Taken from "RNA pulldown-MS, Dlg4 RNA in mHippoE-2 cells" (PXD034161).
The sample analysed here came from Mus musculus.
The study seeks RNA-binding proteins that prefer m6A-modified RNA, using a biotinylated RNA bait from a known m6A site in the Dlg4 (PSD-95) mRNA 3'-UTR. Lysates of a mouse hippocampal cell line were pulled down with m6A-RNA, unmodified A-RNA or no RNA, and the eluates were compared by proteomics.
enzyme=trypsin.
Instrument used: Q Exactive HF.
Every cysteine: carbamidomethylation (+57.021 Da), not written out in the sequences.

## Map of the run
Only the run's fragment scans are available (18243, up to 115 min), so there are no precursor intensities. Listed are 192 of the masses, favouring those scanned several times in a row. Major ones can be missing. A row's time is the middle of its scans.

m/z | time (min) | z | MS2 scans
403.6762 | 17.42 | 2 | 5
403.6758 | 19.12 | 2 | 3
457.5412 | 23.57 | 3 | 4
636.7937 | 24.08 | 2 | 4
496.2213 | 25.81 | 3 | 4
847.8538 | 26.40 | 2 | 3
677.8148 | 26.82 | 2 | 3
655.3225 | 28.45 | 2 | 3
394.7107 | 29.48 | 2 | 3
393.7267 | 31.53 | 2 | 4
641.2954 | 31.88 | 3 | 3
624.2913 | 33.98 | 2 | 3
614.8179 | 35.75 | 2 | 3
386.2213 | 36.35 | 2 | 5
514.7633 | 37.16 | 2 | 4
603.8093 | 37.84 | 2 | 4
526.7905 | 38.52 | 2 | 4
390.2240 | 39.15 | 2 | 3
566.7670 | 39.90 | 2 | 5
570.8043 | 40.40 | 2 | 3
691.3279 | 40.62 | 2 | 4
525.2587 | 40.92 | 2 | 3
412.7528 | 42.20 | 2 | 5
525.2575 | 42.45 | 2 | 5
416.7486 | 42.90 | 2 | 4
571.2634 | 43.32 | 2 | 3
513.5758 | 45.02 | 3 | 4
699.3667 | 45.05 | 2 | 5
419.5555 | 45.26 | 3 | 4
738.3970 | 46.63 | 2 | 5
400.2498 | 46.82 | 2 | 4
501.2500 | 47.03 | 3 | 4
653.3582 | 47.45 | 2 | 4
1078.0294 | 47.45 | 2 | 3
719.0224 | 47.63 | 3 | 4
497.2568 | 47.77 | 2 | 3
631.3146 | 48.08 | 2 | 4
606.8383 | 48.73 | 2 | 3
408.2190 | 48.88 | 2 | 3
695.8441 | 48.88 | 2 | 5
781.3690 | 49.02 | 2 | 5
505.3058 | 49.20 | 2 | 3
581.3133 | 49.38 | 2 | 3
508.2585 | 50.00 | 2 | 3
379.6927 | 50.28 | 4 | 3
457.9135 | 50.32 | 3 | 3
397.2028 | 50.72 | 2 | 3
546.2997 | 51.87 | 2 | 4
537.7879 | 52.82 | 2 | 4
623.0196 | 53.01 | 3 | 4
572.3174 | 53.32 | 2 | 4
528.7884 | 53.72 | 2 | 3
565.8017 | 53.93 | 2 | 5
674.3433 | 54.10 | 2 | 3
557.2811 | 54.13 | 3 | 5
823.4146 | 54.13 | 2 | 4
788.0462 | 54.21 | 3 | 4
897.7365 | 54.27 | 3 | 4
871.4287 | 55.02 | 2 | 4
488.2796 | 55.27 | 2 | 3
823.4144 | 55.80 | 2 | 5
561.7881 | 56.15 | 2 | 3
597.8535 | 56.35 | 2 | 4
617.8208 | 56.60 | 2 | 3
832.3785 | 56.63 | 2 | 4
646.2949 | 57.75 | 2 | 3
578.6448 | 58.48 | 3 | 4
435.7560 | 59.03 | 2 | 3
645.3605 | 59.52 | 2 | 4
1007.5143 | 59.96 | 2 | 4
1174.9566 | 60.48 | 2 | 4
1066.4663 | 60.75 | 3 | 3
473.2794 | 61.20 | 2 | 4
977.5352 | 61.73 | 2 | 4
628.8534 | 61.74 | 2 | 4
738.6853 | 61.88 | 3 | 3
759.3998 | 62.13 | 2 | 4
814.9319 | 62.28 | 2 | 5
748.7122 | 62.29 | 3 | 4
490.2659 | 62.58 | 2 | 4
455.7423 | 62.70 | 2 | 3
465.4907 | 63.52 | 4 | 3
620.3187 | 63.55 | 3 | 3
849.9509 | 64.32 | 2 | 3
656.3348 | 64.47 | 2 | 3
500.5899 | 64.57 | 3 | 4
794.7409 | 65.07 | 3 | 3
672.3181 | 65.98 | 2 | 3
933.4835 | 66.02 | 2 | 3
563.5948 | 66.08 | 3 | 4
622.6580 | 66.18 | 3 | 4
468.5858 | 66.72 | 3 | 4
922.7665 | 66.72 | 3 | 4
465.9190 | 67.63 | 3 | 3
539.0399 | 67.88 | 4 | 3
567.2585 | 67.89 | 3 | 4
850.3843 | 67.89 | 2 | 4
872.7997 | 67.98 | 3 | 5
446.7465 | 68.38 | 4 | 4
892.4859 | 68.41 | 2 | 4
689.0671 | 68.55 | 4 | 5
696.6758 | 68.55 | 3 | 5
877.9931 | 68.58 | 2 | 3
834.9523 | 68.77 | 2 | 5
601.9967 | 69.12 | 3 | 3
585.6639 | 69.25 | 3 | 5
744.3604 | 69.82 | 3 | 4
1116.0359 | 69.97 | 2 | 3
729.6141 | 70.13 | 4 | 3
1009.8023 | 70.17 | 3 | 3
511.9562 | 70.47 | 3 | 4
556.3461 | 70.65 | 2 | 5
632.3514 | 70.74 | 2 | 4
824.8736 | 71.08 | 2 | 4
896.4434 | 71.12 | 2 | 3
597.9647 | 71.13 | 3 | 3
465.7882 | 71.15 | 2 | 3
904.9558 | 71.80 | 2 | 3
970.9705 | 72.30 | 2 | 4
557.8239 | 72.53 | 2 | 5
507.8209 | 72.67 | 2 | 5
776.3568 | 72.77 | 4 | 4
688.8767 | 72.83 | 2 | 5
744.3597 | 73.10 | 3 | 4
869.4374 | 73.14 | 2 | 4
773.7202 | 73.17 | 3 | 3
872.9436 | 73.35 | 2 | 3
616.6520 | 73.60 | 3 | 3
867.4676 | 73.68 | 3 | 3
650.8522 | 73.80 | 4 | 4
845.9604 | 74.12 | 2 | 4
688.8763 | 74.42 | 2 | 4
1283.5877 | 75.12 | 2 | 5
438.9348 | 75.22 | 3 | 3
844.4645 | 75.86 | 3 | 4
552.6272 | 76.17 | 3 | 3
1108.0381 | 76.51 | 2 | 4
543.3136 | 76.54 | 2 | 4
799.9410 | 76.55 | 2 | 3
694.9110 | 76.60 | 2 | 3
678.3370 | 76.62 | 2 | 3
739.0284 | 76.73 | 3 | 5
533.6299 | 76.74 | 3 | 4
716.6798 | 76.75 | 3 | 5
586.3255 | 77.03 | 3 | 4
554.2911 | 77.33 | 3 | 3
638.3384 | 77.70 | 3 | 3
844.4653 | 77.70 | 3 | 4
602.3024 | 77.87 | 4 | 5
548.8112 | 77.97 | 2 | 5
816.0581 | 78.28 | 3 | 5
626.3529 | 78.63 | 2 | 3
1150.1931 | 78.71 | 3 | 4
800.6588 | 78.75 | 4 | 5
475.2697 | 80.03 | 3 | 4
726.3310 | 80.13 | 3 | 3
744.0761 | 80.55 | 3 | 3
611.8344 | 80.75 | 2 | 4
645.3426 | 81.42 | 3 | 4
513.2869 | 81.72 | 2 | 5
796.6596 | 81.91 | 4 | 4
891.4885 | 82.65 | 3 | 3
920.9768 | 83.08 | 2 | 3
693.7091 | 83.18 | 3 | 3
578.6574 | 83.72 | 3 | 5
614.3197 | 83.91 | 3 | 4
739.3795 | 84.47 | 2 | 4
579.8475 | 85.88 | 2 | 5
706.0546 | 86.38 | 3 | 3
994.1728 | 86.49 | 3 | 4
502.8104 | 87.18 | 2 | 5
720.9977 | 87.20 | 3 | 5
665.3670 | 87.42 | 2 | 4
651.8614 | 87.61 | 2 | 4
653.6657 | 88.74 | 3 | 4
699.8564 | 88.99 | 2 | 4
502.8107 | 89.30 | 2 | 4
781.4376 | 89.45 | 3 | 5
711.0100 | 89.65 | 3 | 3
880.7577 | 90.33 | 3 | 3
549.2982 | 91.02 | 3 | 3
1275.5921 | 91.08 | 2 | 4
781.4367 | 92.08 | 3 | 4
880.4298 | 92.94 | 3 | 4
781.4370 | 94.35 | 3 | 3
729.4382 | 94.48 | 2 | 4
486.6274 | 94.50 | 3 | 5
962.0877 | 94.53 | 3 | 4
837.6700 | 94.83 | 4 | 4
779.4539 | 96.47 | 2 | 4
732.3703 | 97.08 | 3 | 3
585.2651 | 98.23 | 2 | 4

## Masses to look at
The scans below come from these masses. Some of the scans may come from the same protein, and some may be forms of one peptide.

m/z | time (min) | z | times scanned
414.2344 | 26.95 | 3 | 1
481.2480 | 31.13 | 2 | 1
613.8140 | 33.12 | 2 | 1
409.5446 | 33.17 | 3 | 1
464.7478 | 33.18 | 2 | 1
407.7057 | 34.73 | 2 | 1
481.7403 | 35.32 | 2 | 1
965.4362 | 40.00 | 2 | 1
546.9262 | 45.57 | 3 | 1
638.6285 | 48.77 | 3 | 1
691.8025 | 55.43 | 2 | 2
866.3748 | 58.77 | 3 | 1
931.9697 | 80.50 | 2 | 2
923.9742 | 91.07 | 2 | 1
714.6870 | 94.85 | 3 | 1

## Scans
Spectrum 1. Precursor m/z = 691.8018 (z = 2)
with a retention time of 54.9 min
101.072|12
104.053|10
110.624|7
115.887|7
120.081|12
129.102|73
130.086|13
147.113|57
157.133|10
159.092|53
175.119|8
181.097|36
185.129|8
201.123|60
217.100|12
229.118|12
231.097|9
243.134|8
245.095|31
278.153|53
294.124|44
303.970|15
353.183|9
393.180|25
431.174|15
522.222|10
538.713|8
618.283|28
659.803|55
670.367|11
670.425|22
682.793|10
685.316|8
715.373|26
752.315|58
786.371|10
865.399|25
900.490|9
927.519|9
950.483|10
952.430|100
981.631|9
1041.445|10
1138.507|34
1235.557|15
Possible sequences: {"M[Oxidation]PWSITEEDMK": 0.99}
Ions assigned: 952.43 [y8], 129.10 [y1-H2O], 201.12 [internal-SI], 752.32 [y6], 147.11 [y1], 659.80 [p-CH4SO(2+)], 159.09 [imm. W], 278.15 [y2], 181.10 [b2-CH4SO], 1138.51 [y9], 245.10 [b2], 618.28 [y10(2+)], 865.40 [y7], 393.18 [y3], 431.17 [b3], 1235.56 [y10], 130.09 [y1-NH3], 217.10 [a2], 104.05 [imm. M], 1041.45 [b9-CH4SO], 682.79 [p-H2O(2+)], 522.22 [y4], 231.10 [internal-TE]

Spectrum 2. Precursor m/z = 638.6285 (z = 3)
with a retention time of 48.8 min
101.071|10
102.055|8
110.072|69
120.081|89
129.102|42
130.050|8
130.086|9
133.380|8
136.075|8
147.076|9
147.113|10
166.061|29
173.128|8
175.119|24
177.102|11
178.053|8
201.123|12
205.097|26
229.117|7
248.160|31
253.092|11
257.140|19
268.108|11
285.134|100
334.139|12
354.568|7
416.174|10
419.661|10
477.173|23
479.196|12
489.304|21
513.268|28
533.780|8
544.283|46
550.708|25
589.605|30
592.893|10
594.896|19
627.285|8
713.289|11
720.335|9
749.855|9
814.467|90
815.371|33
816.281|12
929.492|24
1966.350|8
Possible sequences: {"FHMDSETHDPIDLQTK": 0.99}
Ions assigned: 285.13 [b2], 814.47 [y7], 120.08 [imm. F], 110.07 [imm. H], 129.10 [y1-H2O], 815.37 [y14(2+)], 248.16 [y2], 589.61 [y15(3+)], 550.71 [b9(2+)], 929.49 [y8], 489.30 [y4], 257.14 [a2], 201.12 [internal-ID-CO], 713.29 [b12(2+)], 253.09 [internal-HD], 147.11 [y1], 101.07 [imm. Q], 416.17 [b3], 749.86 [y13(2+)], 130.09 [y1-NH3], 102.06 [imm. E], 533.78 [y9(2+)], 229.12 [internal-ID]

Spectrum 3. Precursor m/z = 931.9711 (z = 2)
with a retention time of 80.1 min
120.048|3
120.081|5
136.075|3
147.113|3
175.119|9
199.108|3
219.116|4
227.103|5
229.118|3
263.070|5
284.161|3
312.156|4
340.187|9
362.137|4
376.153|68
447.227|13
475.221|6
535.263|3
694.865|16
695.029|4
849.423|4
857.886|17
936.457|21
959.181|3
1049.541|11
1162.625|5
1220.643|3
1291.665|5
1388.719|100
Possible sequences: {"IDM[Oxidation]VPELLSSNLCSLR": 0.99}
Ions assigned: 1388.72 [y12], 376.15 [b3], 936.46 [y8], 694.87 [y12(2+)], 447.23 [a4], 1049.54 [y9], 340.19 [internal-PEL], 175.12 [y1], 475.22 [b4], 263.07 [internal-DM[Oxidation]], 1162.63 [y10], 227.10 [internal-PE], 1291.67 [y11], 849.42 [y7], 312.16 [b3-CH4SO], 362.14 [internal-DM[Oxidation]V], 535.26 [y4], 229.12 [b2], 199.11 [internal-PE-CO]

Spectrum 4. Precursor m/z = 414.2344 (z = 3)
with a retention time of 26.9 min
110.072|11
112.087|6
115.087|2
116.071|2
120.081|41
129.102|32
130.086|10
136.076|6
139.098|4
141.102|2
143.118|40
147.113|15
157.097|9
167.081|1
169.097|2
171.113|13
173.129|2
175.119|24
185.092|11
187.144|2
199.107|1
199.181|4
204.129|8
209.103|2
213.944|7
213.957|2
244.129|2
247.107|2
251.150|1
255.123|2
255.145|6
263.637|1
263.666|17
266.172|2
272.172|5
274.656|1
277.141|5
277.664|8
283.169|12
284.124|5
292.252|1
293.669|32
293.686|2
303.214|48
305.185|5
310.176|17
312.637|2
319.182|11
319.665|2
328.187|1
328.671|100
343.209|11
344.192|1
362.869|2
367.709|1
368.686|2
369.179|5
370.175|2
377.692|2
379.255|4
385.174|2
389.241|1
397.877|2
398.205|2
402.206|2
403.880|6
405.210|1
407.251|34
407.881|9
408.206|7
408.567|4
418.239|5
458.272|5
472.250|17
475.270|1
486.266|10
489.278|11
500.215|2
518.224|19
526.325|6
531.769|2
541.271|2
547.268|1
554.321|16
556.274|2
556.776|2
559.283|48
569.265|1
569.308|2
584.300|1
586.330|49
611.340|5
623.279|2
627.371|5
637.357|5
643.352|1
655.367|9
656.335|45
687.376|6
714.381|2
Possible sequences: {"RHLFTPADKR": 0.99}
Ions assigned: 586.33 [y5], 303.21 [y2], 120.08 [imm. F], 407.25 [b3], 293.67 [y5(2+)], 175.12 [y1], 472.25 [y4-NH3], 554.32 [b4], 110.07 [imm. H], 489.28 [y4], 319.18 [b5-H2O(2+)], 655.37 [b5], 204.13 [b3(2+)], 277.66 [b4(2+)], 526.33 [a4], 112.09 [imm. R-NH3], 687.38 [y6], 627.37 [a5], 637.36 [b5-H2O], 284.12 [internal-PAD], 277.14 [b2-NH3], 418.24 [y3], 379.26 [a3], 385.17 [internal-TPAD], 569.31 [y5-NH3], 266.17 [a2], 328.19 [b5(2+)], 389.24 [b3-H2O], 344.19 [y6(2+)], 367.71 [b6-H2O(2+)]

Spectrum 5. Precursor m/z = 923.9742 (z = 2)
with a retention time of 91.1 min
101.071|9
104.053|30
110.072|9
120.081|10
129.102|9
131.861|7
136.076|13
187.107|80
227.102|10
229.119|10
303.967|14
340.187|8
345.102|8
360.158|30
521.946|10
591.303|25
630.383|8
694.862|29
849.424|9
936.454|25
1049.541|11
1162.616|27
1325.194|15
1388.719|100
Against scan 3, the neutral mass is about 15.99 Da lighter. The peaks in common include that scan's b2, y7, y8, y9, y10, y12 and y12(2+). Moved by the same mass: that scan's b3 to 360.16.
Possible sequences: {"IDMVPELLSSNLCSLR": 0.90}
Ions assigned: 1388.72 [y12], 104.05 [imm. M], 360.16 [b3], 694.86 [y12(2+)], 1162.62 [y10], 936.45 [y8], 1049.54 [y9], 229.12 [b2], 227.10 [internal-PE], 849.42 [y7], 340.19 [internal-PEL]

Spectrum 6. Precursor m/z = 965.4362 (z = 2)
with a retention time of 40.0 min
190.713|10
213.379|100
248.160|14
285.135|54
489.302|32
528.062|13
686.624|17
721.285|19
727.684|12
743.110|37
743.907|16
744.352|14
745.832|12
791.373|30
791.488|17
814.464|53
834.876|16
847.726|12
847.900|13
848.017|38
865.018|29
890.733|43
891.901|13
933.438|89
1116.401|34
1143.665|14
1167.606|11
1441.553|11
Compared with scan 2, this peptide measures about 15.99 Da heavier. The peaks in common include scan 2's b2, y2, y4 and y7. Moved by the same mass, divided by the ion's charge: that scan's b12(2+) to 721.29.
Possible sequences: {"FHM[Oxidation]DSETHDPIDLQTK": 0.90}
Ions assigned: 933.44 [p-CH4SO(2+)], 285.14 [b2], 814.46 [y7], 1116.40 [b9], 489.30 [y4], 721.29 [b12(2+)], 248.16 [y2], 891.90 [y15(2+)], 1167.61 [y10], 1441.55 [b12]

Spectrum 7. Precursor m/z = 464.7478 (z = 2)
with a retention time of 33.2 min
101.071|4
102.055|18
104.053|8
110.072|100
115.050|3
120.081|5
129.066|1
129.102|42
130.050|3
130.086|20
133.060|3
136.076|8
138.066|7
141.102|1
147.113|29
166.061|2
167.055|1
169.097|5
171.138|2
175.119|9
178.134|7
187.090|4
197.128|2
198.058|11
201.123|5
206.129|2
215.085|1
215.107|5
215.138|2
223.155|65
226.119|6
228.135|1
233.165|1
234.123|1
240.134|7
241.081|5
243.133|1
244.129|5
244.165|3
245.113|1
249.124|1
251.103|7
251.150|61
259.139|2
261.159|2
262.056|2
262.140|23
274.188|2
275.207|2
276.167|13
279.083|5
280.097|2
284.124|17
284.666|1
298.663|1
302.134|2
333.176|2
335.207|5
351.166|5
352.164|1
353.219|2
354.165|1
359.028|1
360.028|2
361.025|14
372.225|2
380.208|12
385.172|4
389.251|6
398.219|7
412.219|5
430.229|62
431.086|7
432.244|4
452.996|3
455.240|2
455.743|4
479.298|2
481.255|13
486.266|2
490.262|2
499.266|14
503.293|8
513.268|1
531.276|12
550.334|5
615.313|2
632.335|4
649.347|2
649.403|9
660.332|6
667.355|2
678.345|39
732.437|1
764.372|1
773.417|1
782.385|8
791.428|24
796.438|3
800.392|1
Possible sequences: {"HLFTPADK": 0.99}
Ions assigned: 110.07 [imm. H], 223.16 [a2], 430.23 [y4], 251.15 [b2], 129.10 [y1-H2O], 678.35 [y6], 147.11 [y1], 791.43 [y7], 262.14 [y2], 130.09 [y1-NH3], 284.12 [internal-PAD], 499.27 [b4], 481.26 [b4-H2O], 380.21 [b3-H2O], 531.28 [y5], 782.39 [b7], 398.22 [b3], 660.33 [y6-H2O], 169.10 [internal-PA], 244.13 [y2-H2O], 412.22 [y4-H2O], 120.08 [imm. F], 455.74 [p-H2O(2+)], 385.17 [internal-TPAD], 333.18 [y3], 667.36 [b6], 649.35 [b6-H2O], 261.16 [internal-LF], 141.10 [internal-PA-CO], 764.37 [b7-H2O], 298.66 [b5(2+)], 773.42 [y7-H2O], 245.11 [y2-NH3], 233.17 [internal-LF-CO], 513.27 [y5-H2O], 249.12 [internal-FT]

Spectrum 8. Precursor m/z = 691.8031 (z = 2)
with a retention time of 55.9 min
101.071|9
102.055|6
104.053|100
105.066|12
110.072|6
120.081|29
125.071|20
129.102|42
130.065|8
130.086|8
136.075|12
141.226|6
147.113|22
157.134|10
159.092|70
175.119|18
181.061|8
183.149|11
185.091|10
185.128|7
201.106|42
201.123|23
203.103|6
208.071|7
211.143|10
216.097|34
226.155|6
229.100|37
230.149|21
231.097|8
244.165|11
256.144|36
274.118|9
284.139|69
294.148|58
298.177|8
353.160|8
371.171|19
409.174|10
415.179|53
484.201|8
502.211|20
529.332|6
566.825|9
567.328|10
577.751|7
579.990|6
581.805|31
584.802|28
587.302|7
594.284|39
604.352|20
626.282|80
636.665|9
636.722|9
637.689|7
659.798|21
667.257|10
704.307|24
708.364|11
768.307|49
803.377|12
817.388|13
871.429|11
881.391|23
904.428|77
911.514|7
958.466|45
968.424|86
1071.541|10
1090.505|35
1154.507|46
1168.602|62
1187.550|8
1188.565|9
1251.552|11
Possible sequences: {"MPWSITEEDM[Oxidation]K": 0.99}
Ions assigned: 104.05 [imm. M], 968.42 [y8], 626.28 [y10(2+)], 904.43 [y8-CH4SO], 159.09 [imm. W], 284.14 [internal-PW], 294.15 [y2], 415.18 [b3], 768.31 [y6], 1154.51 [y9], 129.10 [y1-H2O], 201.11 [a2], 594.28 [y10-CH4SO(2+)], 229.10 [b2], 256.14 [internal-PW-CO], 1090.51 [y9-CH4SO], 704.31 [y6-CH4SO], 201.12 [internal-SI], 881.39 [y7], 147.11 [y1], 659.80 [p-CH4SO(2+)], 230.15 [y2-CH4SO], 502.21 [b4], 371.17 [internal-PWS], 817.39 [y7-CH4SO], 1251.55 [y10], 409.17 [y3], 667.26 [y5], 274.12 [internal-WS], 130.09 [y1-NH3], 1187.55 [y10-CH4SO], 353.16 [internal-PWS-H2O], 231.10 [internal-TE], 484.20 [b4-H2O], 577.75 [y9(2+)], 203.10 [internal-TE-CO], 102.06 [imm. E]
Probable second peptide in the scan: SQPLSYYEAAVR/2 at m/z 692.35, with 175.12 [y1], 216.10 [b2], 708.36 [y6], 871.43 [y7], 958.47 [y8], 1071.54 [y9], 1168.60 [y10]

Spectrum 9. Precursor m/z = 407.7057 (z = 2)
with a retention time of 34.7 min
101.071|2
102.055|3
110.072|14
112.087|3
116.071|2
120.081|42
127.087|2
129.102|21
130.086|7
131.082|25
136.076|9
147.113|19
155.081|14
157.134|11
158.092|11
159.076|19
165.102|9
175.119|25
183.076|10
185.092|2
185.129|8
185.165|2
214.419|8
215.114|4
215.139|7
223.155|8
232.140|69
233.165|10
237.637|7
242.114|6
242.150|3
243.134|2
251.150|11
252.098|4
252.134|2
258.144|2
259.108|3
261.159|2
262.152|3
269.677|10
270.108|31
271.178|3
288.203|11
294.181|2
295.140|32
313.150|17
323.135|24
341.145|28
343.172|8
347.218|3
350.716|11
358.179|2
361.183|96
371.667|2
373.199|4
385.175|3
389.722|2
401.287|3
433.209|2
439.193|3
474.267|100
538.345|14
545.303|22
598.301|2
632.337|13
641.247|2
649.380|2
Possible sequences: {"[Gln->pyro-Glu]-QASALEGR": 0.99}
Ions assigned: 474.27 [y4], 361.18 [y3], 232.14 [y2], 270.11 [b3], 341.15 [b4], 131.08 [internal-AS-CO], 175.12 [y1], 323.14 [b4-H2O], 545.30 [y5], 159.08 [internal-AS], 313.15 [a4], 155.08 [a2], 632.34 [y6], 157.13 [internal-AL-CO], 158.09 [y1-NH3], 183.08 [b2], 343.17 [y3-H2O], 185.13 [internal-AL], 237.64 [y4(2+)], 215.14 [internal-LE-CO], 242.11 [a3], 252.10 [b3-H2O], 215.11 [y2-NH3], 112.09 [imm. R-NH3], 102.06 [imm. E], 243.13 [internal-LE], 101.07 [imm. Q]

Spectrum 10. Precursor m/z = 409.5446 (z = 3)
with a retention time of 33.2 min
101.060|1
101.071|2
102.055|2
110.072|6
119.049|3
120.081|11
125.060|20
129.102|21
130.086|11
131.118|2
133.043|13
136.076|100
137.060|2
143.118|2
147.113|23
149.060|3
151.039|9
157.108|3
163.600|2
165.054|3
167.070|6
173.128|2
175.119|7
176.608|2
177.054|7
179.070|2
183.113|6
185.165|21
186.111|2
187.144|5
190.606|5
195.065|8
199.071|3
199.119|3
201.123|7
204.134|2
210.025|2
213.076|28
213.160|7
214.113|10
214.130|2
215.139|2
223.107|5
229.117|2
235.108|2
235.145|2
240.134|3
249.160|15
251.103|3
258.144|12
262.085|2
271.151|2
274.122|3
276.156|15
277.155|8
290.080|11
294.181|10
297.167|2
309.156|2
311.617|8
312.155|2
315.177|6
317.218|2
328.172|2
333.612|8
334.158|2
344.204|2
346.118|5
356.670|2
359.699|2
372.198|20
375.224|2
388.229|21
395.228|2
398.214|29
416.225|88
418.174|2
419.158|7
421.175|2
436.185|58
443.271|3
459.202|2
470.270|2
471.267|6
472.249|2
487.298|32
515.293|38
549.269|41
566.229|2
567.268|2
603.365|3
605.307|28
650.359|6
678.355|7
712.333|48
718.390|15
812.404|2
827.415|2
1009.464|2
Possible sequences: {"RGTTVYLCEK": 0.99}
Ions assigned: 136.08 [imm. Y], 416.23 [b4], 436.19 [y3], 712.33 [y5], 549.27 [y4], 515.29 [b5], 487.30 [a5], 398.21 [b4-H2O], 147.11 [y1], 388.23 [a4], 129.10 [y1-H2O], 276.16 [y2], 249.16 [internal-YL-CO], 133.04 [imm. C(cam)], 258.14 [y2-H2O], 130.09 [y1-NH3], 290.08 [internal-CE], 277.16 [internal-YL], 678.36 [b6], 201.12 [internal-TV], 419.16 [y3-NH3], 650.36 [a6], 183.11 [internal-TV-H2O], 315.18 [b3], 274.12 [internal-LC], 173.13 [internal-TV-CO], 418.17 [y3-H2O], 262.09 [internal-CE-CO], 297.17 [b3-H2O], 102.06 [imm. E], 356.67 [y5(2+)], 566.23 [internal-YLCE], 214.13 [b2]

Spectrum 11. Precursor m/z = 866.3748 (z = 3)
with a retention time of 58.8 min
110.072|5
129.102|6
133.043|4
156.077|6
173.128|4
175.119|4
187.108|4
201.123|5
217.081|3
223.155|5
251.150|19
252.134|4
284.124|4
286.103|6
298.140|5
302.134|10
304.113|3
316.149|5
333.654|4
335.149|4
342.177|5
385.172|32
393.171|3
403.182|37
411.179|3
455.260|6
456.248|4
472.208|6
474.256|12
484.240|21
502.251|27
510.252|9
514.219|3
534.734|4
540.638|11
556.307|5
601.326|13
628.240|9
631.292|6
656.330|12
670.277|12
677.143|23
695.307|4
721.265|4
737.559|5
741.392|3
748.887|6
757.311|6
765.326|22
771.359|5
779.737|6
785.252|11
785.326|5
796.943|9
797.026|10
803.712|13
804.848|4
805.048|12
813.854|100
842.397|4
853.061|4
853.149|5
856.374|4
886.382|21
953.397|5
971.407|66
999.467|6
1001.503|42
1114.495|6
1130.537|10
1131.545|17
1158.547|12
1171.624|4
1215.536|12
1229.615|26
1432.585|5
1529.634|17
Possible sequences: {"HLCVCSVDPPGCTDIDDALHCR": 0.99}
Ions assigned: 813.85 [y14(2+)], 971.41 [b8], 765.33 [y13(2+)], 886.38 [y7], 251.15 [b2], 1529.63 [y13], 1215.54 [y10], 656.33 [y5], 670.28 [b5], 302.13 [internal-SVD], 510.25 [b4], 628.24 [internal-PPGCTD], 472.21 [y3], 999.47 [y8], 757.31 [b6], 1114.50 [y9], 223.16 [a2], 771.36 [y6], 1432.59 [y12], 110.07 [imm. H], 953.40 [b8-H2O], 856.37 [b7], 175.12 [y1], 187.11 [internal-SV], 335.15 [y2], 133.04 [imm. C(cam)], 804.85 [y14-H2O(2+)], 534.73 [b9(2+)], 284.12 [internal-SVD-H2O], 252.13 [internal-PPG], 411.18 [b3], 393.17 [b3-H2O], 217.08 [internal-TD]

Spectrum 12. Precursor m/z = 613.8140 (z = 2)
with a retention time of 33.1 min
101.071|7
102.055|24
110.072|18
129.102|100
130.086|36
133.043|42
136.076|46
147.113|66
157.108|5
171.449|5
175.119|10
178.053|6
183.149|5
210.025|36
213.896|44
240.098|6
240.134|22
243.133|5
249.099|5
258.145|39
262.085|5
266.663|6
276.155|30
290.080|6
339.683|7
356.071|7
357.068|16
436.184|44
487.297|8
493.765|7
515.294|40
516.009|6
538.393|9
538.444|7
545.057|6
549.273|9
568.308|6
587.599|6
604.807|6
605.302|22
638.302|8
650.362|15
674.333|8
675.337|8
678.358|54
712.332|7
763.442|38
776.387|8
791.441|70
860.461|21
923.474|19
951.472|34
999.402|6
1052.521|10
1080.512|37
The same neutral mass as scan 10, in a different charge state and at about the same time. Recurring here: that scan's b5, b6, y1, y2, y3, y4 and y5.
Possible sequences: {"RGTTVYLCEK": 0.99}
Ions assigned: 129.10 [y1-H2O], 791.44 [b7], 147.11 [y1], 678.36 [b6], 136.08 [imm. Y], 436.18 [y3], 133.04 [imm. C(cam)], 515.29 [b5], 258.15 [y2-H2O], 763.44 [a7], 1080.51 [b9], 130.09 [y1-NH3], 951.47 [b8], 276.16 [y2], 102.06 [imm. E], 605.30 [p-NH3(2+)], 923.47 [a8], 650.36 [a6], 1052.52 [a9], 549.27 [y4], 487.30 [a5], 712.33 [y5], 339.68 [b6(2+)], 604.81 [p-H2O(2+)], 290.08 [internal-CE], 262.09 [internal-CE-CO]

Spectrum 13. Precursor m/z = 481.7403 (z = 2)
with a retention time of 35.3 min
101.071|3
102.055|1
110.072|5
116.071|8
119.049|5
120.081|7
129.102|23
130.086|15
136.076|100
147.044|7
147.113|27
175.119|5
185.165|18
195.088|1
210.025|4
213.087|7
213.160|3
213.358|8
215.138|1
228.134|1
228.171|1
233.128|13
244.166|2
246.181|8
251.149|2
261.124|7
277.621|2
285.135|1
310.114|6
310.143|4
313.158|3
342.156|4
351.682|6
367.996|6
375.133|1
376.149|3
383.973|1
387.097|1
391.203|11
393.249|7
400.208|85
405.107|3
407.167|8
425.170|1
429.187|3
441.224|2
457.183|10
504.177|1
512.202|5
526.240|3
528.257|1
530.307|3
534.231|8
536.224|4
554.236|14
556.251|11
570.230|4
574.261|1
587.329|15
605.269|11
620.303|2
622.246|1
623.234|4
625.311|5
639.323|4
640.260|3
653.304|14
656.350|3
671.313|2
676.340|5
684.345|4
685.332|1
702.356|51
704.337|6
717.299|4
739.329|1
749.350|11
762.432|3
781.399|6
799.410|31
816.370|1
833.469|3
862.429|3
Possible sequences: {"YPN[Deamidated]GHFVK": 0.99}
Ions assigned: 136.08 [imm. Y], 400.21 [y7(2+)], 702.36 [y6], 799.41 [y7], 147.11 [y1], 129.10 [y1-H2O], 130.09 [y1-NH3], 587.33 [y5], 554.24 [internal-PN[Deamidated]GHF], 653.30 [internal-PN[Deamidated]GHFV], 233.13 [a2], 457.18 [internal-N[Deamidated]GHF], 407.17 [internal-PN[Deamidated]GH], 246.18 [y2], 120.08 [imm. F], 261.12 [b2], 393.25 [y3], 213.09 [internal-PN[Deamidated]], 351.68 [y6(2+)], 310.11 [internal-N[Deamidated]GH], 110.07 [imm. H], 570.23 [b5], 342.16 [internal-GHF], 717.30 [b6], 376.15 [b3], 530.31 [y4], 441.22 [internal-GHFV], 285.14 [internal-HF], 685.33 [y6-NH3], 816.37 [b7], 195.09 [internal-GH], 228.17 [y2-H2O]

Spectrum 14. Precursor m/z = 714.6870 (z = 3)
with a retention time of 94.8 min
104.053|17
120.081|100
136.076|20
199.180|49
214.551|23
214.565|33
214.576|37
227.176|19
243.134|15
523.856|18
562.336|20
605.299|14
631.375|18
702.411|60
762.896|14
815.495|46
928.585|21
Possible sequences: {"ETNSM[Oxidation]VEEFMLLANISVAK": 0.30, "ETNSMVEEFM[Oxidation]LLANISVAK": 0.30}
Positional isomers that this scan does not fully resolve.
Ions assigned (first sequence): 120.08 [imm. F], 702.41 [y7], 199.18 [internal-LL-CO], 815.50 [y8], 928.59 [y9], 227.18 [internal-LL], 631.38 [y6], 104.05 [imm. M]

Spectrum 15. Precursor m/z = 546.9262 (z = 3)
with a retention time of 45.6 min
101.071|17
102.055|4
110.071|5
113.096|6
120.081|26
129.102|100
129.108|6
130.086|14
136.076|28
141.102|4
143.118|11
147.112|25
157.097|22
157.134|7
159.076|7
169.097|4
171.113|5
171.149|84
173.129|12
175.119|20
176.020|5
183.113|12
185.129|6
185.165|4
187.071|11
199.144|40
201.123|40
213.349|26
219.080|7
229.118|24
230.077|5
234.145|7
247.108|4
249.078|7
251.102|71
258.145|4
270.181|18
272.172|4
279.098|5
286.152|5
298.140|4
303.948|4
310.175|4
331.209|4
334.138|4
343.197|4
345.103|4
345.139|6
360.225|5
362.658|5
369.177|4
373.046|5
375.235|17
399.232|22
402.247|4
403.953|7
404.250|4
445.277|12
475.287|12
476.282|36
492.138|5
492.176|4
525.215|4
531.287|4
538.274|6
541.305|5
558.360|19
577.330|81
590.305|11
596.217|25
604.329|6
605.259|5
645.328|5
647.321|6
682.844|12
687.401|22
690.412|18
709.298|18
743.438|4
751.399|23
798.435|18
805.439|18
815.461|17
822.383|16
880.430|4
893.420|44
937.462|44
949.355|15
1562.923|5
Possible sequences: {"IDSAAM[Oxidation]NDDITTSLR": 0.99}
Ions assigned: 577.33 [y5], 201.12 [a2], 476.28 [y4], 229.12 [b2], 175.12 [y1], 690.41 [y6], 805.44 [y7], 375.24 [y3], 949.36 [b9], 345.14 [internal-DSAA], 492.14 [internal-M[Oxidation]NDD], 605.26 [b6], 298.14 [b3-H2O], 345.10 [internal-NDD], 369.18 [b4-H2O]
Probable second peptide in the scan: VVALICCEK/2 at m/z 546.28, with 147.11 [y1], 199.14 [b2], 270.18 [b3], 596.22 [y4], 709.30 [y5], 822.38 [y6], 893.42 [y7]

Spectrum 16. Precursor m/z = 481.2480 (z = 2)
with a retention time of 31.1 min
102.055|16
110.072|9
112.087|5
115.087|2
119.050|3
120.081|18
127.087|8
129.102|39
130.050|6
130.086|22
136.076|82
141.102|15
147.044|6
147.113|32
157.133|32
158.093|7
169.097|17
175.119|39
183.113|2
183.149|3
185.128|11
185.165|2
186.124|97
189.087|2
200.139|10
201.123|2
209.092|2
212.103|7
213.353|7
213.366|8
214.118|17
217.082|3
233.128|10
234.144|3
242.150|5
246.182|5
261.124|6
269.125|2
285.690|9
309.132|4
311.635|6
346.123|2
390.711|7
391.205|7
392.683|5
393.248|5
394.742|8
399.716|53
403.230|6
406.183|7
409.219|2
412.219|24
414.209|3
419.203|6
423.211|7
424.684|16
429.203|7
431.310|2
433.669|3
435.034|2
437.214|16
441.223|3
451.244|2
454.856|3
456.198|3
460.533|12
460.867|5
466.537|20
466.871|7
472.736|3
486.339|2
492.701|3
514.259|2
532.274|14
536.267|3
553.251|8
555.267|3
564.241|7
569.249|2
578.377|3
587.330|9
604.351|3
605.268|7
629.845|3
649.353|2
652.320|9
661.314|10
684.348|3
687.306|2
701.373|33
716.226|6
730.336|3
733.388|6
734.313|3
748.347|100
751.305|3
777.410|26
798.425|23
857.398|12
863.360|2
Compared with scan 13, the neutral mass is about 0.98 Da lighter. The peaks in common include scan 13's b2, y1, y2, y3 and y5. Shifted by that mass, divided by the ion's charge: scan 13's b5 to 569.25, y6 to 701.37, y7 to 798.43, y7(2+) to 399.72.
Possible sequences: {"YPNGHFVK": 0.99}
Ions assigned: 136.08 [imm. Y], 399.72 [y7(2+)], 129.10 [y1-H2O], 701.37 [y6], 147.11 [y1], 798.43 [y7], 130.09 [y1-NH3], 120.08 [imm. F], 233.13 [a2], 587.33 [y5], 652.32 [internal-PNGHFV], 110.07 [imm. H], 553.25 [internal-PNGHF], 391.21 [y7-NH3(2+)], 406.18 [internal-PNGH], 261.12 [b2], 246.18 [y2], 393.25 [y3], 309.13 [internal-NGH], 441.22 [internal-GHFV], 456.20 [internal-NGHF], 684.35 [y6-NH3], 472.74 [p-NH3(2+)], 569.25 [b5], 269.13 [internal-PNG]
Probable second peptide in the scan: AIGALSSSQK/2 at m/z 481.27, with 185.13 [b2], 242.15 [b3], 536.27 [y5], 649.35 [y6], 777.41 [y8]

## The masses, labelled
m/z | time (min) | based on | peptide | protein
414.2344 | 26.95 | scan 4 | RHLFTPADKR | Dis3
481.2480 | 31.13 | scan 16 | YPNGHFVK | Dis3
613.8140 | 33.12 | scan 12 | RGTTVYLCEK | Dis3
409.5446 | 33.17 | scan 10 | RGTTVYLCEK | Dis3
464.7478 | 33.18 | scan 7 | HLFTPADK | Dis3
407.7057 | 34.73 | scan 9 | [Gln->pyro-Glu]-QASALEGR | Dis3
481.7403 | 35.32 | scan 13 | YPN[Deamidated]GHFVK | Dis3
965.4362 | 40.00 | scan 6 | FHM[Oxidation]DSETHDPIDLQTK | Dis3
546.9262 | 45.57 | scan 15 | IDSAAM[Oxidation]NDDITTSLR | Dis3
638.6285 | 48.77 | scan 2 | FHMDSETHDPIDLQTK | Dis3
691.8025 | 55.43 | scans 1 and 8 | MPWSITEEDM[Oxidation]K | Dis3
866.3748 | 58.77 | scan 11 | HLCVCSVDPPGCTDIDDALHCR | Dis3
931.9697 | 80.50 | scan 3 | IDM[Oxidation]VPELLSSNLCSLR | Dis3
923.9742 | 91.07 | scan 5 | IDMVPELLSSNLCSLR | Dis3
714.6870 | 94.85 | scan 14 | ETNSM[Oxidation]VEEFMLLANISVAK (only a guess) | Dis3, if the peptide is right

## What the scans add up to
- Scans 1, 2, 3, 4, 5, 6, 7, 8, 9, 10, 11, 12, 13, 15 and 16: 10 peptides of Exosome complex exonuclease RRP44 (Dis3, Q9CSH3). These scans cover residues 370-379, 389-396, 411-418, 455-465, 472-493, 526-535, 537-552, 597-611 and 639-654 of its 958 residues. Scan 14 may belong here too.